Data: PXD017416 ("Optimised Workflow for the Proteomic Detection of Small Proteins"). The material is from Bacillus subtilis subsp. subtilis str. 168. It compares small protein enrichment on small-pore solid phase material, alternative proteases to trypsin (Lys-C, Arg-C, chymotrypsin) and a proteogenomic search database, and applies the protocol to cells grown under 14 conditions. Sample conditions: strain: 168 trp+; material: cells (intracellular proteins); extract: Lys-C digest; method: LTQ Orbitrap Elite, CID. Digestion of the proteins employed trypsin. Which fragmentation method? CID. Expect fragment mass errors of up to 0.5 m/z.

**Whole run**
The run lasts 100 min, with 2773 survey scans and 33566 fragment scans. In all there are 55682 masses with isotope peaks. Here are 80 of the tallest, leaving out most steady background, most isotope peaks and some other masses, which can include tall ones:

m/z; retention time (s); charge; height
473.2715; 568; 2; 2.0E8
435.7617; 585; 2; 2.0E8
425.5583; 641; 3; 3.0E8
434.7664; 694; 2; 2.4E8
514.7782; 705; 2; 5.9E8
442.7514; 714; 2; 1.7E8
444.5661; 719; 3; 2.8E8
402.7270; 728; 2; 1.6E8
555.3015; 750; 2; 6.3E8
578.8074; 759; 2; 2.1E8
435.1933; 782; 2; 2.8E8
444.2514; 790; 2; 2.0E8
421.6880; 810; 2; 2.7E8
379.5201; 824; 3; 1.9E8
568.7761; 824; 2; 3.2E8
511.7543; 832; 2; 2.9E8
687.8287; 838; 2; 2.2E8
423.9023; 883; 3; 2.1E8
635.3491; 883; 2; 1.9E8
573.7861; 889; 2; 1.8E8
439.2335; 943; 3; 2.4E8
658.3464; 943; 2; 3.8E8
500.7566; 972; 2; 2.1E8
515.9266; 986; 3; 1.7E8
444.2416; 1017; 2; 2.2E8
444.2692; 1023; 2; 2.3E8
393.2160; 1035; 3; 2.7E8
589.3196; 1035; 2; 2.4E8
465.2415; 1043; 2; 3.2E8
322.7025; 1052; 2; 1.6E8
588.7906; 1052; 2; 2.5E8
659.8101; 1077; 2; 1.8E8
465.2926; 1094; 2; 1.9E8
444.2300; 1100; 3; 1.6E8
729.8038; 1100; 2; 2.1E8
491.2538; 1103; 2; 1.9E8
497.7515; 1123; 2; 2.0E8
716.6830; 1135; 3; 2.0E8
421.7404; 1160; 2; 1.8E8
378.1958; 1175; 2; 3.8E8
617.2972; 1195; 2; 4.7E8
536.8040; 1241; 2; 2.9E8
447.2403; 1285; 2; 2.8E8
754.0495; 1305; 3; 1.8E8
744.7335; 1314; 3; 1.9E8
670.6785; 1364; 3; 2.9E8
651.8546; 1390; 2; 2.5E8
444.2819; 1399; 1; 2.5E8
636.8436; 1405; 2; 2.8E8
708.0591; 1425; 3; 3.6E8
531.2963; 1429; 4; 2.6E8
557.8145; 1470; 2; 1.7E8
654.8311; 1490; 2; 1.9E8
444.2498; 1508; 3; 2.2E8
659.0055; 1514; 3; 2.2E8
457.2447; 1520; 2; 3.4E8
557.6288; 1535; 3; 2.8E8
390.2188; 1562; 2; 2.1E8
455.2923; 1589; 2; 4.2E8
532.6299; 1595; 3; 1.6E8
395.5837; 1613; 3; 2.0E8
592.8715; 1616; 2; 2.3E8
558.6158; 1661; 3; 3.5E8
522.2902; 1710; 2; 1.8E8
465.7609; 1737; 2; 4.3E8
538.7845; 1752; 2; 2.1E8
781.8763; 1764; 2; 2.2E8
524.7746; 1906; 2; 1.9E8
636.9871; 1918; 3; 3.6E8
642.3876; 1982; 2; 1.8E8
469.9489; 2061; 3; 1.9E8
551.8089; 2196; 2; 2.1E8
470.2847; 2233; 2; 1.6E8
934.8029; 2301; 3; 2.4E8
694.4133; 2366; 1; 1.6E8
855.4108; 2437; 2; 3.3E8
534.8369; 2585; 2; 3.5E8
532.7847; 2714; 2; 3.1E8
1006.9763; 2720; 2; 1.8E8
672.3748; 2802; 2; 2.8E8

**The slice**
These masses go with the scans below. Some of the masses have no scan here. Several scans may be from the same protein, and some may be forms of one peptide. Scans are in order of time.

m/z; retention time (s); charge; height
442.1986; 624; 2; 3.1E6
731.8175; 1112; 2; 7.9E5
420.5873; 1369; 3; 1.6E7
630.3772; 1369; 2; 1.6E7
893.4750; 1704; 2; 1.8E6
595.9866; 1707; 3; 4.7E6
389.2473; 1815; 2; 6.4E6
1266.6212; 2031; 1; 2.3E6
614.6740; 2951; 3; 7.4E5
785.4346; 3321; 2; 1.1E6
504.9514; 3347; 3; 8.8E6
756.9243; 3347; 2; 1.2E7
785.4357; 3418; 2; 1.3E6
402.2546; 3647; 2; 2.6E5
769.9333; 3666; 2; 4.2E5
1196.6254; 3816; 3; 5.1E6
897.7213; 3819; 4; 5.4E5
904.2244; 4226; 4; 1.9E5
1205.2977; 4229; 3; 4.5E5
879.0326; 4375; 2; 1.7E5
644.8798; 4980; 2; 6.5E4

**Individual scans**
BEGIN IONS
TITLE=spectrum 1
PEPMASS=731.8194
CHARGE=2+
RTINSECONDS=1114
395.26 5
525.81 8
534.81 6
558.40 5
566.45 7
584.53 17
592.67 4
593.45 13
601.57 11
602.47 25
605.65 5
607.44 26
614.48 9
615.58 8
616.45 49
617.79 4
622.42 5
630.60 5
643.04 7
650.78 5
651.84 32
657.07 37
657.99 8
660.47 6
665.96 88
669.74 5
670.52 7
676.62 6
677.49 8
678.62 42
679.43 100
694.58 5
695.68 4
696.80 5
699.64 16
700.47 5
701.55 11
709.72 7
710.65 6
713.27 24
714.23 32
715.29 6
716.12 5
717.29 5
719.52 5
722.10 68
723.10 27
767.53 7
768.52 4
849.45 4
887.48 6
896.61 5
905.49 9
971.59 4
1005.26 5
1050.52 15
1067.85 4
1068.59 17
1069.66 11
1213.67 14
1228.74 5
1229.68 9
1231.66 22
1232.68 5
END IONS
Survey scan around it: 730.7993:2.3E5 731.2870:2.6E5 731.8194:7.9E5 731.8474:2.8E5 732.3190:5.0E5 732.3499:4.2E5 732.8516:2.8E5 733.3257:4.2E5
Matched peaks: 395.26 -> y3, 558.40 -> y4, 849.45 -> y7, 614.48 -> b5, 701.55 -> b6, 905.49 -> b8, 1068.59 -> b9, 1231.66 -> b10, 616.45 -> b10²⁺, 665.96 -> b11²⁺, 887.48 -> b8-H2O, 1050.52 -> b9-H2O, 1213.67 -> b10-H2O, 1069.66 -> b9 isotope, 1232.68 -> b10 isotope
Best hit: EEAQRSGM[Oxidation]YYVN
Conf.: very high
Not ruled out: n/a
Protein: Small ribosomal subunit protein uS2 (rpsB, P21464)

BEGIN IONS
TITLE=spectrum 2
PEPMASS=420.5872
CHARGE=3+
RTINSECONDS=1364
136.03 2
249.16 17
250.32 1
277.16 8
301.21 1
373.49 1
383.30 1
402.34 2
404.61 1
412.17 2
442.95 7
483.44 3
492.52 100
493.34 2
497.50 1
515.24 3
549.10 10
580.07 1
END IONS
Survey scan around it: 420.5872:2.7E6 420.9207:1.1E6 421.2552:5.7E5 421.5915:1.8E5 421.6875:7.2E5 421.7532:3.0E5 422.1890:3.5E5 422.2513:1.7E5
Matched peaks: 515.24 -> y5, 442.95 -> y8²⁺, 492.52 -> y9²⁺, 549.10 -> y10²⁺, 277.16 -> b2, 483.44 -> y9-H2O²⁺, 249.16 -> a2 or y5-H2O²⁺
Best hit: YIVNRVLTPGK
Conf.: very high
Not ruled out: n/a
Protein: Uncharacterized protein YozC (yozC, O31848)

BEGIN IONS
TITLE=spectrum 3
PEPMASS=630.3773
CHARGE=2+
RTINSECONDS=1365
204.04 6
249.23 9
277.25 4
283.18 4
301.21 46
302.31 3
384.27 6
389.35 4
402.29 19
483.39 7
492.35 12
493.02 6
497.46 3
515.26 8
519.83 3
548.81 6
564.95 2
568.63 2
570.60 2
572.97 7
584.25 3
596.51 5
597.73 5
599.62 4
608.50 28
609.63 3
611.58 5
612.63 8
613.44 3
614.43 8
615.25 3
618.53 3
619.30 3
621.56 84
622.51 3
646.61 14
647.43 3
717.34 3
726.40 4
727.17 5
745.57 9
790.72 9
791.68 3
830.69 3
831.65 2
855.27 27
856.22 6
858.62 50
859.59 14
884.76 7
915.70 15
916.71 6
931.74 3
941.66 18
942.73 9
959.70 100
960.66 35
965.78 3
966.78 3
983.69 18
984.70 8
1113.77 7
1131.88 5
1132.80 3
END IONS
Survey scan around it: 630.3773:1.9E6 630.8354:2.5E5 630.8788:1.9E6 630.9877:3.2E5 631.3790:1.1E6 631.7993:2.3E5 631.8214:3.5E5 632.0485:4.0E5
Matched peaks: 301.21 -> y3, 402.29 -> y4, 614.43 -> y6, 884.76 -> y8, 983.69 -> y9, 492.35 -> y9²⁺, 277.25 -> b2, 646.61 -> b5, 745.57 -> b6, 858.62 -> b7, 959.70 -> b8, 1113.77 -> b10, 283.18 -> y3-H2O, 384.27 -> y4-H2O, 497.46 -> y5-H2O, 596.51 -> y6-H2O, 941.66 -> b8-H2O, 249.23 -> a2, 621.56 -> p-H2O²⁺, 615.25 -> y6 isotope, 647.43 -> b5 isotope, 859.59 -> b7 isotope, 942.73 -> b8-H2O isotope, 960.66 -> b8 isotope, 984.70 -> y9 isotope
Best hit: YIVNRVLTPGK
Conf.: very high
Not ruled out: n/a
Protein: Uncharacterized protein YozC (yozC, O31848)

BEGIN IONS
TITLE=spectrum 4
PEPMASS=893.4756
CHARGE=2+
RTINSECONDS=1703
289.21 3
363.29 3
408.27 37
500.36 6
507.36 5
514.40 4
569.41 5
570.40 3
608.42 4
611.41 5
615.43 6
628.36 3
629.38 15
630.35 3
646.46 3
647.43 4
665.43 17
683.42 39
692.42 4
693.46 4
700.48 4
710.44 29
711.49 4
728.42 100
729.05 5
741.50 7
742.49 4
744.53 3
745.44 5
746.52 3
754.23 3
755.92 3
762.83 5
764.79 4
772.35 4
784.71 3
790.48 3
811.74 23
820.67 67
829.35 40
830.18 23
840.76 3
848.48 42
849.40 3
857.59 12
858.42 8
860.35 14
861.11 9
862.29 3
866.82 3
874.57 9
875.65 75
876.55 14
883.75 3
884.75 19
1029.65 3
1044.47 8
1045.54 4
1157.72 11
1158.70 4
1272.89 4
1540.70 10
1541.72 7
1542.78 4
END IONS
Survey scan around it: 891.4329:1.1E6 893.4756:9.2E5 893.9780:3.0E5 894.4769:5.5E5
Matched peaks: 1044.47 -> y10, 1157.72 -> y11, 1272.89 -> y12, 829.35 -> y15²⁺, 629.38 -> b5, 820.67 -> b15²⁺, 683.42 -> y6-H2O, 611.41 -> b5-H2O, 884.75 -> p-H2O²⁺, 630.35 -> b5 isotope, 1045.54 -> y10 isotope, 1158.70 -> y11 isotope
Best hit: ELRDDLGSQAVALRDK
Conf.: very high
Not ruled out: n/a
Protein: Uncharacterized protein YtxH (ytxH, P40780)

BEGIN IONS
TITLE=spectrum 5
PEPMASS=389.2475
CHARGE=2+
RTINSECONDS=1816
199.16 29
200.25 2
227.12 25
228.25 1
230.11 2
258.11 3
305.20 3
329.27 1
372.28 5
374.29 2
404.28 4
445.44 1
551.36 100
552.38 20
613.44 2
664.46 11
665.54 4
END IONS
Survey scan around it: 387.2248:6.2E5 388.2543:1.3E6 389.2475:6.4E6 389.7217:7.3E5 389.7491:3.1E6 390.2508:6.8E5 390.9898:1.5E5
Matched peaks: 305.20 -> y3, 404.28 -> y4, 551.36 -> y5, 664.46 -> y6, 227.12 -> b2, 374.29 -> b3, 613.44 -> b6-H2O, 199.16 -> a2, 552.38 -> y5 isotope, 665.54 -> y6 isotope
Best hit: ILFVGTK
Conf.: very high
Not ruled out: n/a
Protein: Small ribosomal subunit protein uS2 (rpsB, P21464)

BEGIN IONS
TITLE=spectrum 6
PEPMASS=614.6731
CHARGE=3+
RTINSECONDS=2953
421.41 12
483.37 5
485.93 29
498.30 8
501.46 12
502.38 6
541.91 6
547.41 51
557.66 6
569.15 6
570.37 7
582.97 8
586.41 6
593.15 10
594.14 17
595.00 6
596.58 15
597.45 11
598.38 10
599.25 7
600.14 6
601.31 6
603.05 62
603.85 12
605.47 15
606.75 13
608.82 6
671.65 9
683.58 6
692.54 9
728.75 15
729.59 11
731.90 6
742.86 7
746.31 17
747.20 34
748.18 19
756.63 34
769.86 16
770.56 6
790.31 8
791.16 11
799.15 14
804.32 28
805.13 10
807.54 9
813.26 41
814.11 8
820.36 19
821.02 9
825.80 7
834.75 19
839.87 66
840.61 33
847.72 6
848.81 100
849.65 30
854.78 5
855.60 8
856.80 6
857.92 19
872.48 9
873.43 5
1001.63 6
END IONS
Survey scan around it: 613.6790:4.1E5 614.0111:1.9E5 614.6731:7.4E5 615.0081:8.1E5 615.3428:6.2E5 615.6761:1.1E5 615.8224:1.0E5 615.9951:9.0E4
Matched peaks: 421.41 -> y7²⁺, 485.93 -> y8²⁺, 606.75 -> y10²⁺, 671.65 -> y11²⁺, 857.92 -> y14²⁺, 872.48 -> b7, 1001.63 -> b8, 692.54 -> b11²⁺, 756.63 -> b12²⁺, 813.26 -> b13²⁺, 848.81 -> b14²⁺, 605.47 -> b10-H2O²⁺, 873.43 -> b7 isotope
Best hit: QTRDELEELLRQLAK
Conf.: very high
Not ruled out: n/a
Protein: Protein-arginine-phosphatase (ywlE, P39155)

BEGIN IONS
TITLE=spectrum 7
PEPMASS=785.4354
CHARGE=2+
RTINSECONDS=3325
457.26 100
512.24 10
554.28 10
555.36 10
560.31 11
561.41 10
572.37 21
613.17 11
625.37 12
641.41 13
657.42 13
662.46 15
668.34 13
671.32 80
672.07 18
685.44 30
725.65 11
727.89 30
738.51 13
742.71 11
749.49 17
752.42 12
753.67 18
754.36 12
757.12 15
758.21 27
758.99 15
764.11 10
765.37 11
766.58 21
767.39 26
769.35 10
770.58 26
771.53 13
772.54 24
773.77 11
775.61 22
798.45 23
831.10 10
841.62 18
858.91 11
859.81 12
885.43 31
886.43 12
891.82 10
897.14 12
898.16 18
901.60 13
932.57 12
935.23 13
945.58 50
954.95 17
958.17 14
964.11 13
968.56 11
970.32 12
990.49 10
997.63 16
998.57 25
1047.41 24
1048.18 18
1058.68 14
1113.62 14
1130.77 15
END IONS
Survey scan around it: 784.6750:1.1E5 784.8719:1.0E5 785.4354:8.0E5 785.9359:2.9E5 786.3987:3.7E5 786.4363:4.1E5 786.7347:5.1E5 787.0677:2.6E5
Matched peaks: no ion series assigned
Best hit: unknown

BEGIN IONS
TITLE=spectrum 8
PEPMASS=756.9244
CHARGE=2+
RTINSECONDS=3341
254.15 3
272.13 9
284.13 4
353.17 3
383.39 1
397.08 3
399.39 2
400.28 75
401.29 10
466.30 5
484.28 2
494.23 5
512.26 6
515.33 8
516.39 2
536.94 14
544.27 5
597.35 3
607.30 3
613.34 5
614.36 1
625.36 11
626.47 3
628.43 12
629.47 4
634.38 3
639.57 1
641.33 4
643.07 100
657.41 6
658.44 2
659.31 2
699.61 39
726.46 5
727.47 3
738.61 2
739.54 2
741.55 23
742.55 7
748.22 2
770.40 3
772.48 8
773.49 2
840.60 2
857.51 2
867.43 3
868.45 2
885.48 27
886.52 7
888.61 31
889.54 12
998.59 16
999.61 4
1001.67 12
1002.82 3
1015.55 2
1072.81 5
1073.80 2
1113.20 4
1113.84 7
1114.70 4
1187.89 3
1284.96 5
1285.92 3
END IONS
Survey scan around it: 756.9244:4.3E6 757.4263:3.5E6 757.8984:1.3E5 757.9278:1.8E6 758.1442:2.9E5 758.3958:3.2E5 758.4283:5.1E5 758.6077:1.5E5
Matched peaks: 400.28 -> y3, 515.33 -> y4, 628.43 -> y5, 741.55 -> y6, 888.61 -> y7, 1001.67 -> y8, 1072.81 -> y9, 536.94 -> y9²⁺, 643.07 -> y11²⁺, 699.61 -> y12²⁺, 512.26 -> b5, 625.36 -> b6, 772.48 -> b7, 885.48 -> b8, 998.59 -> b9, 494.23 -> b5-H2O, 607.30 -> b6-H2O, 867.43 -> b8-H2O, 597.35 -> a6, 857.51 -> a8, 401.29 -> y3 isotope, 516.39 -> y4 isotope, 626.47 -> b6 isotope, 629.47 -> y5 isotope, 742.55 -> y6 isotope, 773.49 -> b7 isotope, 886.52 -> b8 isotope, 889.54 -> y7 isotope, 999.61 -> b9 isotope, 1002.82 -> y8 isotope, 1073.80 -> y9 isotope
Best hit: DLPDALFIIDPRK
Conf.: very high
Not ruled out: n/a
Protein: Small ribosomal subunit protein uS2 (rpsB, P21464)

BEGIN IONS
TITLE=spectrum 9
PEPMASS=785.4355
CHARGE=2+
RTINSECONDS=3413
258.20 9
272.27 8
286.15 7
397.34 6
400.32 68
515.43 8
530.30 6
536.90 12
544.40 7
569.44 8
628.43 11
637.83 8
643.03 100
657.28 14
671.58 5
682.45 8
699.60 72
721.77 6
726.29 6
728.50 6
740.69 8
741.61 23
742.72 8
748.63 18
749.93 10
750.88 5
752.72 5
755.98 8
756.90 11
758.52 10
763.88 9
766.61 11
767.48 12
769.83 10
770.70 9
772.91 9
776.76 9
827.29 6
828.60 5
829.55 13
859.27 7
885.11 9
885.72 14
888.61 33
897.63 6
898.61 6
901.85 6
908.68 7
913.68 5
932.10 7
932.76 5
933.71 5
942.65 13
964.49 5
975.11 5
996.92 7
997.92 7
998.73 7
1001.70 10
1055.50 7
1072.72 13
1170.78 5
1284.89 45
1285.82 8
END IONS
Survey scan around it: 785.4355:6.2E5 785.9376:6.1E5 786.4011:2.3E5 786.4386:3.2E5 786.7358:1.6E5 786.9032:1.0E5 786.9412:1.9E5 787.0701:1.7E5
Against scan 8, this peptide measures about 57.02 Da heavier. The peaks in common include that scan's y5, y6, y7, y8, y9, y9²⁺, y11²⁺ and y12²⁺. Moved by the same mass: scan 8's b5 to 569.44, b6 to 682.45, b7 to 829.55, b8 to 942.65.
Matched peaks: 400.32 -> y3, 515.43 -> y4, 628.43 -> y5, 741.61 -> y6, 888.61 -> y7, 1001.70 -> y8, 1072.72 -> y9, 536.90 -> y9²⁺, 1284.89 -> y11, 643.03 -> y11²⁺, 699.60 -> y12²⁺, 286.15 -> b2, 569.44 -> b5, 682.45 -> b6, 829.55 -> b7, 942.65 -> b8, 258.20 -> a2, 776.76 -> p-H2O²⁺, 742.72 -> y6 isotope, 1285.82 -> y11 isotope
Best hit: [Carbamidomethyl]-DLPDALFIIDPRK
Conf.: moderate
Not ruled out: D[Carbamidomethyl]LPDALFIIDPRK (very low)
The doubt is over which residue is modified.
Protein: Small ribosomal subunit protein uS2 (rpsB, P21464)

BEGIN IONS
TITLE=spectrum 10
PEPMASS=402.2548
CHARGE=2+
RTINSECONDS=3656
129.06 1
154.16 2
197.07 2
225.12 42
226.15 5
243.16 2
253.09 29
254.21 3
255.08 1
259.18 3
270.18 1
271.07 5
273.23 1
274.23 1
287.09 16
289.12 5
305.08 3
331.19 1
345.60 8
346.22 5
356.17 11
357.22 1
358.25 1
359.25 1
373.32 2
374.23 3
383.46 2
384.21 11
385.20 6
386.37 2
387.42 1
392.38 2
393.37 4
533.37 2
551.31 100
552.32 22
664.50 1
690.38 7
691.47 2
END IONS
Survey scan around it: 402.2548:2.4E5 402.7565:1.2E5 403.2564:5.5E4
Matched peaks: no ion series assigned
Best hit: none found

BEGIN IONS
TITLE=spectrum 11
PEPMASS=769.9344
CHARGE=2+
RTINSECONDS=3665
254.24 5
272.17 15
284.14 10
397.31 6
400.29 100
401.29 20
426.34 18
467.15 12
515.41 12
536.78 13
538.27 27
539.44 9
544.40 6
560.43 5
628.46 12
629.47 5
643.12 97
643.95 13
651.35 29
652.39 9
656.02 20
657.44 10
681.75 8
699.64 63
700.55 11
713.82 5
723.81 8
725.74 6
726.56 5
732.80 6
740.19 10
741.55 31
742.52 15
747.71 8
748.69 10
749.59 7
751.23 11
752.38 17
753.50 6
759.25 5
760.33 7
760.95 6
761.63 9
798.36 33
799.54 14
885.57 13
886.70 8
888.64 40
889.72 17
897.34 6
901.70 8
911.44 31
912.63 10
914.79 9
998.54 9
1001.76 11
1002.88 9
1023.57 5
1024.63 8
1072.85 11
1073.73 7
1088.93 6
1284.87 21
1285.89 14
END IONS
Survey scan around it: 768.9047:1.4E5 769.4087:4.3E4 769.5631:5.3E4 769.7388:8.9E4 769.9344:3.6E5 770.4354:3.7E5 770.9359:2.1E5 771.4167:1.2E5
Against scan 8, the neutral mass is about 26.02 Da heavier. The peaks in common include that scan's y5, y6, y7, y8, y9, y9²⁺, y11²⁺ and y12²⁺. Shifted by that mass: that scan's b5 to 538.27, b6 to 651.35, b7 to 798.36, b8 to 911.44, b9 to 1024.63.
Matched peaks: 400.29 -> y3, 515.41 -> y4, 628.46 -> y5, 741.55 -> y6, 888.64 -> y7, 1001.76 -> y8, 1072.85 -> y9, 536.78 -> y9²⁺, 1284.87 -> y11, 643.12 -> y11²⁺, 699.64 -> y12²⁺, 467.15 -> b4, 538.27 -> b5, 651.35 -> b6, 798.36 -> b7, 911.44 -> b8, 1024.63 -> b9, 760.95 -> p-H2O²⁺, 401.29 -> y3 isotope, 539.44 -> b5 isotope, 629.47 -> y5 isotope, 652.39 -> b6 isotope, 742.52 -> y6 isotope, 799.54 -> b7 isotope, 889.72 -> y7 isotope, 912.63 -> b8 isotope, 1073.73 -> y9 isotope, 1285.89 -> y11 isotope
Best hit: [Delta:H(2)C(2)]-DLPDALFIIDPRK
Conf.: high
Not ruled out: n/a
Protein: Small ribosomal subunit protein uS2 (rpsB, P21464)

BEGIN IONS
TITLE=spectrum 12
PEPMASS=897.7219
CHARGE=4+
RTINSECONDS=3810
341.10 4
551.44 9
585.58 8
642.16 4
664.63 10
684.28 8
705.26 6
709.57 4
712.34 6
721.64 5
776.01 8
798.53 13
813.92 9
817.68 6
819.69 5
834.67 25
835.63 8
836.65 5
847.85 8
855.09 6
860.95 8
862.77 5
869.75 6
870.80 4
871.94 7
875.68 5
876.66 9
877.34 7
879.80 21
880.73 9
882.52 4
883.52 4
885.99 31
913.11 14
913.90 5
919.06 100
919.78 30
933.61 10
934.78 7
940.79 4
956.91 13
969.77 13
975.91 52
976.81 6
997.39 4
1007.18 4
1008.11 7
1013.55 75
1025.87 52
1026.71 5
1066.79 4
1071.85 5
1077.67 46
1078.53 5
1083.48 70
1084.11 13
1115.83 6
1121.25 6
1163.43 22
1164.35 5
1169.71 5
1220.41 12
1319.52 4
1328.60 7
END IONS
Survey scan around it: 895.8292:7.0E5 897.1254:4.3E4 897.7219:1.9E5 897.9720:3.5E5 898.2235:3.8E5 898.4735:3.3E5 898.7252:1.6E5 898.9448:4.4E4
Matched peaks: 1169.71 -> y11, 585.58 -> y11²⁺, 798.53 -> y15²⁺, 855.09 -> y16²⁺, 919.78 -> y17²⁺, 1025.87 -> y19²⁺, 684.28 -> y19³⁺, 1163.43 -> y21²⁺, 776.01 -> y21³⁺, 1220.41 -> y22²⁺, 813.92 -> y22³⁺, 885.99 -> y24³⁺, 919.06 -> y25³⁺, 956.91 -> y26³⁺, 975.91 -> y27³⁺, 1013.55 -> y28³⁺, 551.44 -> b5, 664.63 -> b6, 721.64 -> b7, 834.67 -> b8, 933.61 -> b9, 969.77 -> y27-H2O³⁺, 817.68 -> b8-NH3, 1083.48 -> y20²⁺ or y30³⁺, 835.63 -> b8 isotope, 934.78 -> b9 isotope
Best hit: LNIPIIGIVDTNC[Carbamidomethyl]DPDEIDVVIPANDDAIRAVK
Conf.: very high
Not ruled out: n/a
Protein: Small ribosomal subunit protein uS2 (rpsB, P21464)

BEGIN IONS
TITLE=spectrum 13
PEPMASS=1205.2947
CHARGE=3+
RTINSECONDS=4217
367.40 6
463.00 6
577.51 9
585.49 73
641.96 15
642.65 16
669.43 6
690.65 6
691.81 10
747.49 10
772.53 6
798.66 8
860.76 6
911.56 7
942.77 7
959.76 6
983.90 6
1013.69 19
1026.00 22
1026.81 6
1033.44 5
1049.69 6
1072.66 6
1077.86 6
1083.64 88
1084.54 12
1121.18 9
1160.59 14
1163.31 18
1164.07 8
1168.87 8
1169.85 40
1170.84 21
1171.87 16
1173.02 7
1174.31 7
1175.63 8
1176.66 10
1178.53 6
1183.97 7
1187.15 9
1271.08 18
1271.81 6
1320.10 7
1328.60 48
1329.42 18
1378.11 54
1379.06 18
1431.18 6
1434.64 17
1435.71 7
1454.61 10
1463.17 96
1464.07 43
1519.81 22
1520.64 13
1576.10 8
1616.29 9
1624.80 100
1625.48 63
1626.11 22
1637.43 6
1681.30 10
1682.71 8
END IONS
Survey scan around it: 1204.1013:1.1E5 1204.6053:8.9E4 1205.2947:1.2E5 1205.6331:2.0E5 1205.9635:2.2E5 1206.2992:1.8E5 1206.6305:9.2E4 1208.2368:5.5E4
Compared with scan 12, the neutral mass is about 26.00 Da heavier. Recurring here: scan 12's y11, y11²⁺, y15²⁺, y19²⁺ and y21²⁺. Moved by the same mass: that scan's b5 to 577.51, b6 to 690.65, b7 to 747.49, b8 to 860.76, b9 to 959.76.
Matched peaks: 772.53 -> y7, 1072.66 -> y10, 1169.85 -> y11, 585.49 -> y11²⁺, 641.96 -> y12²⁺, 691.81 -> y13²⁺, 798.66 -> y15²⁺, 1026.00 -> y19²⁺, 1163.31 -> y21²⁺, 1271.08 -> y23²⁺, 1328.60 -> y24²⁺, 1378.11 -> y25²⁺, 1434.64 -> y26²⁺, 1463.17 -> y27²⁺, 1576.10 -> y29²⁺, 1624.80 -> y30²⁺, 1681.30 -> y31²⁺, 1121.18 -> y31³⁺, 367.40 -> b3, 577.51 -> b5, 690.65 -> b6, 747.49 -> b7, 860.76 -> b8, 959.76 -> b9, 1175.63 -> b11, 1170.84 -> y11 isotope
Best hit: [Delta:H(2)C(2)]-LNIPIIGIVDTNC[Carbamidomethyl]DPDEIDVVIPANDDAIRAVK
Conf.: moderate
Not ruled out: n/a
Protein: Small ribosomal subunit protein uS2 (rpsB, P21464), if the peptide is right

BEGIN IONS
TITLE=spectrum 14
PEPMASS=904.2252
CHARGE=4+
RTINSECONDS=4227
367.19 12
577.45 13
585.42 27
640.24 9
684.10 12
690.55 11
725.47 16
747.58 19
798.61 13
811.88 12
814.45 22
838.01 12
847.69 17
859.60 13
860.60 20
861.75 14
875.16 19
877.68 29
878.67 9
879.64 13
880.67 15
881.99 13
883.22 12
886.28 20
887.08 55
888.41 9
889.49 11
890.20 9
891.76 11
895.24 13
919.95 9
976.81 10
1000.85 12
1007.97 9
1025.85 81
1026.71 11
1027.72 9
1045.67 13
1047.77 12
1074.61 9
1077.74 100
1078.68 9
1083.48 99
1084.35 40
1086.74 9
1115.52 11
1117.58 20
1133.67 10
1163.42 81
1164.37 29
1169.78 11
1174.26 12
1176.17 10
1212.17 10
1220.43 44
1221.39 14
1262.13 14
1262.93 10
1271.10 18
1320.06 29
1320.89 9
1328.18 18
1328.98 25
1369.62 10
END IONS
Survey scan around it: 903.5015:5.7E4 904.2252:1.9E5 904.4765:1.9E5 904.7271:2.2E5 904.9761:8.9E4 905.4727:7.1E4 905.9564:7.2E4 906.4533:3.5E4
Relative to scan 12, this peptide measures about 26.01 Da heavier. Shared peaks include that scan's y11, y11²⁺, y15²⁺, y17²⁺, y19²⁺, y21²⁺ and y22²⁺. Shifted by that mass: that scan's b5 to 577.45, b6 to 690.55, b7 to 747.58, b8 to 860.60.
Matched peaks: 1169.78 -> y11, 585.42 -> y11²⁺, 798.61 -> y15²⁺, 919.95 -> y17²⁺, 1025.85 -> y19²⁺, 1163.42 -> y21²⁺, 1220.43 -> y22²⁺, 847.69 -> y23³⁺, 1328.18 -> y24²⁺, 367.19 -> b3, 577.45 -> b5, 690.55 -> b6, 747.58 -> b7, 860.60 -> b8, 1074.61 -> b10, 1083.48 -> y20²⁺ or y30³⁺, 861.75 -> b8 isotope
Best hit: [Delta:H(2)C(2)]-LNIPIIGIVDTNC[Carbamidomethyl]DPDEIDVVIPANDDAIRAVK
Conf.: high
Not ruled out: n/a
Protein: Small ribosomal subunit protein uS2 (rpsB, P21464)

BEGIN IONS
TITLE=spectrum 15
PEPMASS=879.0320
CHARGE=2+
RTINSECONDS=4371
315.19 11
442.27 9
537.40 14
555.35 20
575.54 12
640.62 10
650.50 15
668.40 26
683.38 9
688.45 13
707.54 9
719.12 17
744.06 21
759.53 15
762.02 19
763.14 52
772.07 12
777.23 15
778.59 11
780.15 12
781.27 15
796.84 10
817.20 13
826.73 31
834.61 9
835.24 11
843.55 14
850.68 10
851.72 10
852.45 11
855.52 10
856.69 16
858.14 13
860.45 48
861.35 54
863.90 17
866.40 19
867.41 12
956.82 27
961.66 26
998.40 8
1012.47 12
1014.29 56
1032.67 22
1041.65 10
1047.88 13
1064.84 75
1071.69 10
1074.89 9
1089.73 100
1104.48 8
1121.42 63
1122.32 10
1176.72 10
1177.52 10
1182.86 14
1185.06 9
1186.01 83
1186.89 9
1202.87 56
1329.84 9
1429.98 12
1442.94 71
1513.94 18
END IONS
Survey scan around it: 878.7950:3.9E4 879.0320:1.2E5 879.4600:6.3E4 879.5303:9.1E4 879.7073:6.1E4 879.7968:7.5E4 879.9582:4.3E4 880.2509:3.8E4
Matched peaks: 315.19 -> y3, 575.54 -> y5, 688.45 -> y6, 759.53 -> y7, 860.45 -> y8, 961.66 -> y9, 1032.67 -> y10, 1089.73 -> y11, 1202.87 -> y12, 1429.98 -> y15, 772.07 -> y16²⁺, 442.27 -> b5, 555.35 -> b6, 668.40 -> b7, 1182.86 -> b13, 1329.84 -> b14, 1442.94 -> b15, 1513.94 -> b16, 843.55 -> y8-NH3, 1071.69 -> y11-H2O, 763.14 -> y16-H2O²⁺, 537.40 -> b6-H2O, 650.50 -> b7-H2O, 707.54 -> b8-H2O, 778.59 -> b9-H2O, 1041.65 -> a12
Best hit: TLIGGIIGATTALFLAPK
Conf.: very high
Not ruled out: n/a
Protein: Uncharacterized protein YtxH (ytxH, P40780)

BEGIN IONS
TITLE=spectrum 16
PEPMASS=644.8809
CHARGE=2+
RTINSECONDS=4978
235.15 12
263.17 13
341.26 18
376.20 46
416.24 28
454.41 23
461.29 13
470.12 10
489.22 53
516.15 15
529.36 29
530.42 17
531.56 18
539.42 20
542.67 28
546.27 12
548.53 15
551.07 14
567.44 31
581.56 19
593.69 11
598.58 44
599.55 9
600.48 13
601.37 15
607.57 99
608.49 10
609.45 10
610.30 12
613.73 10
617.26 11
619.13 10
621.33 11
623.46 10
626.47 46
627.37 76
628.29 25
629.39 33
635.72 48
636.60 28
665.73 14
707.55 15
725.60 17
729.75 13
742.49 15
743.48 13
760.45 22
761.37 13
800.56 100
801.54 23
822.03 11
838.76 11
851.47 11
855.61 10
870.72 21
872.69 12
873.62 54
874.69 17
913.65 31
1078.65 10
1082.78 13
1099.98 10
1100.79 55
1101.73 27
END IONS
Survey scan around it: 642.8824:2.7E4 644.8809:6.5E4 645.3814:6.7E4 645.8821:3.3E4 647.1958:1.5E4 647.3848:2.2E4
Matched peaks: 416.24 -> y5, 529.36 -> y6, 743.48 -> y8, 800.56 -> y9, 913.65 -> y10, 263.17 -> b2, 376.20 -> b3, 489.22 -> b4, 546.27 -> b5, 760.45 -> b7, 873.62 -> b8, 1100.79 -> b11, 341.26 -> y4-H2O, 629.39 -> b6-H2O, 742.49 -> b7-H2O, 855.61 -> b8-H2O, 235.15 -> a2, 461.29 -> a4, 635.72 -> p-H2O²⁺, 761.37 -> b7 isotope, 801.54 -> y9 isotope, 874.69 -> b8 isotope, 1101.73 -> b11 isotope
Best hit: DFLIGTLIGGIIG
Conf.: very high
Not ruled out: n/a
Protein: Uncharacterized protein YtxH (ytxH, P40780)

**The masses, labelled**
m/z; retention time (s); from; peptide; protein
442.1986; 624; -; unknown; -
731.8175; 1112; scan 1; EEAQRSGM[Oxidation]YYVN; rpsB
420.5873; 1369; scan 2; YIVNRVLTPGK; yozC
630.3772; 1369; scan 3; YIVNRVLTPGK; yozC
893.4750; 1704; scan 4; ELRDDLGSQAVALRDK; ytxH
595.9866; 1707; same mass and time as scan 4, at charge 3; ELRDDLGSQAVALRDK; ytxH
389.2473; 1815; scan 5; ILFVGTK; rpsB
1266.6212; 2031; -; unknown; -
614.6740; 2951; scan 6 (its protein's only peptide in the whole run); QTRDELEELLRQLAK; ywlE (rests on one peptide)
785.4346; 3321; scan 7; unknown; -
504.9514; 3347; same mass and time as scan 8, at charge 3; DLPDALFIIDPRK; rpsB
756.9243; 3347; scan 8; DLPDALFIIDPRK; rpsB
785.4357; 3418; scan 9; [Carbamidomethyl]-DLPDALFIIDPRK (site uncertain); rpsB
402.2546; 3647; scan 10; unknown; -
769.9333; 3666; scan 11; [Delta:H(2)C(2)]-DLPDALFIIDPRK; rpsB
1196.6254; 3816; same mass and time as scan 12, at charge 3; LNIPIIGIVDTNC[Carbamidomethyl]DPDEIDVVIPANDDAIRAVK; rpsB
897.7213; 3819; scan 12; LNIPIIGIVDTNC[Carbamidomethyl]DPDEIDVVIPANDDAIRAVK; rpsB
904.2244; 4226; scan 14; [Delta:H(2)C(2)]-LNIPIIGIVDTNC[Carbamidomethyl]DPDEIDVVIPANDDAIRAVK; rpsB
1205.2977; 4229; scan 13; [Delta:H(2)C(2)]-LNIPIIGIVDTNC[Carbamidomethyl]DPDEIDVVIPANDDAIRAVK (uncertain); rpsB, if the peptide is right
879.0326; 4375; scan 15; TLIGGIIGATTALFLAPK; ytxH
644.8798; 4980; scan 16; DFLIGTLIGGIIG; ytxH

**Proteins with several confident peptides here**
- Scans 1, 5, 8, 9, 11, 12 and 14: 4 peptides of Small ribosomal subunit protein uS2 (rpsB, P21464). These scans cover residues 67-73, 82-93, 156-168 and 179-211 of its 246 residues. Scan 13 may belong here too.
- Scans 4, 15 and 16: 3 peptides of Uncharacterized protein YtxH (ytxH, P40780). These scans cover residues 10-32 and 36-51 of its 151 residues.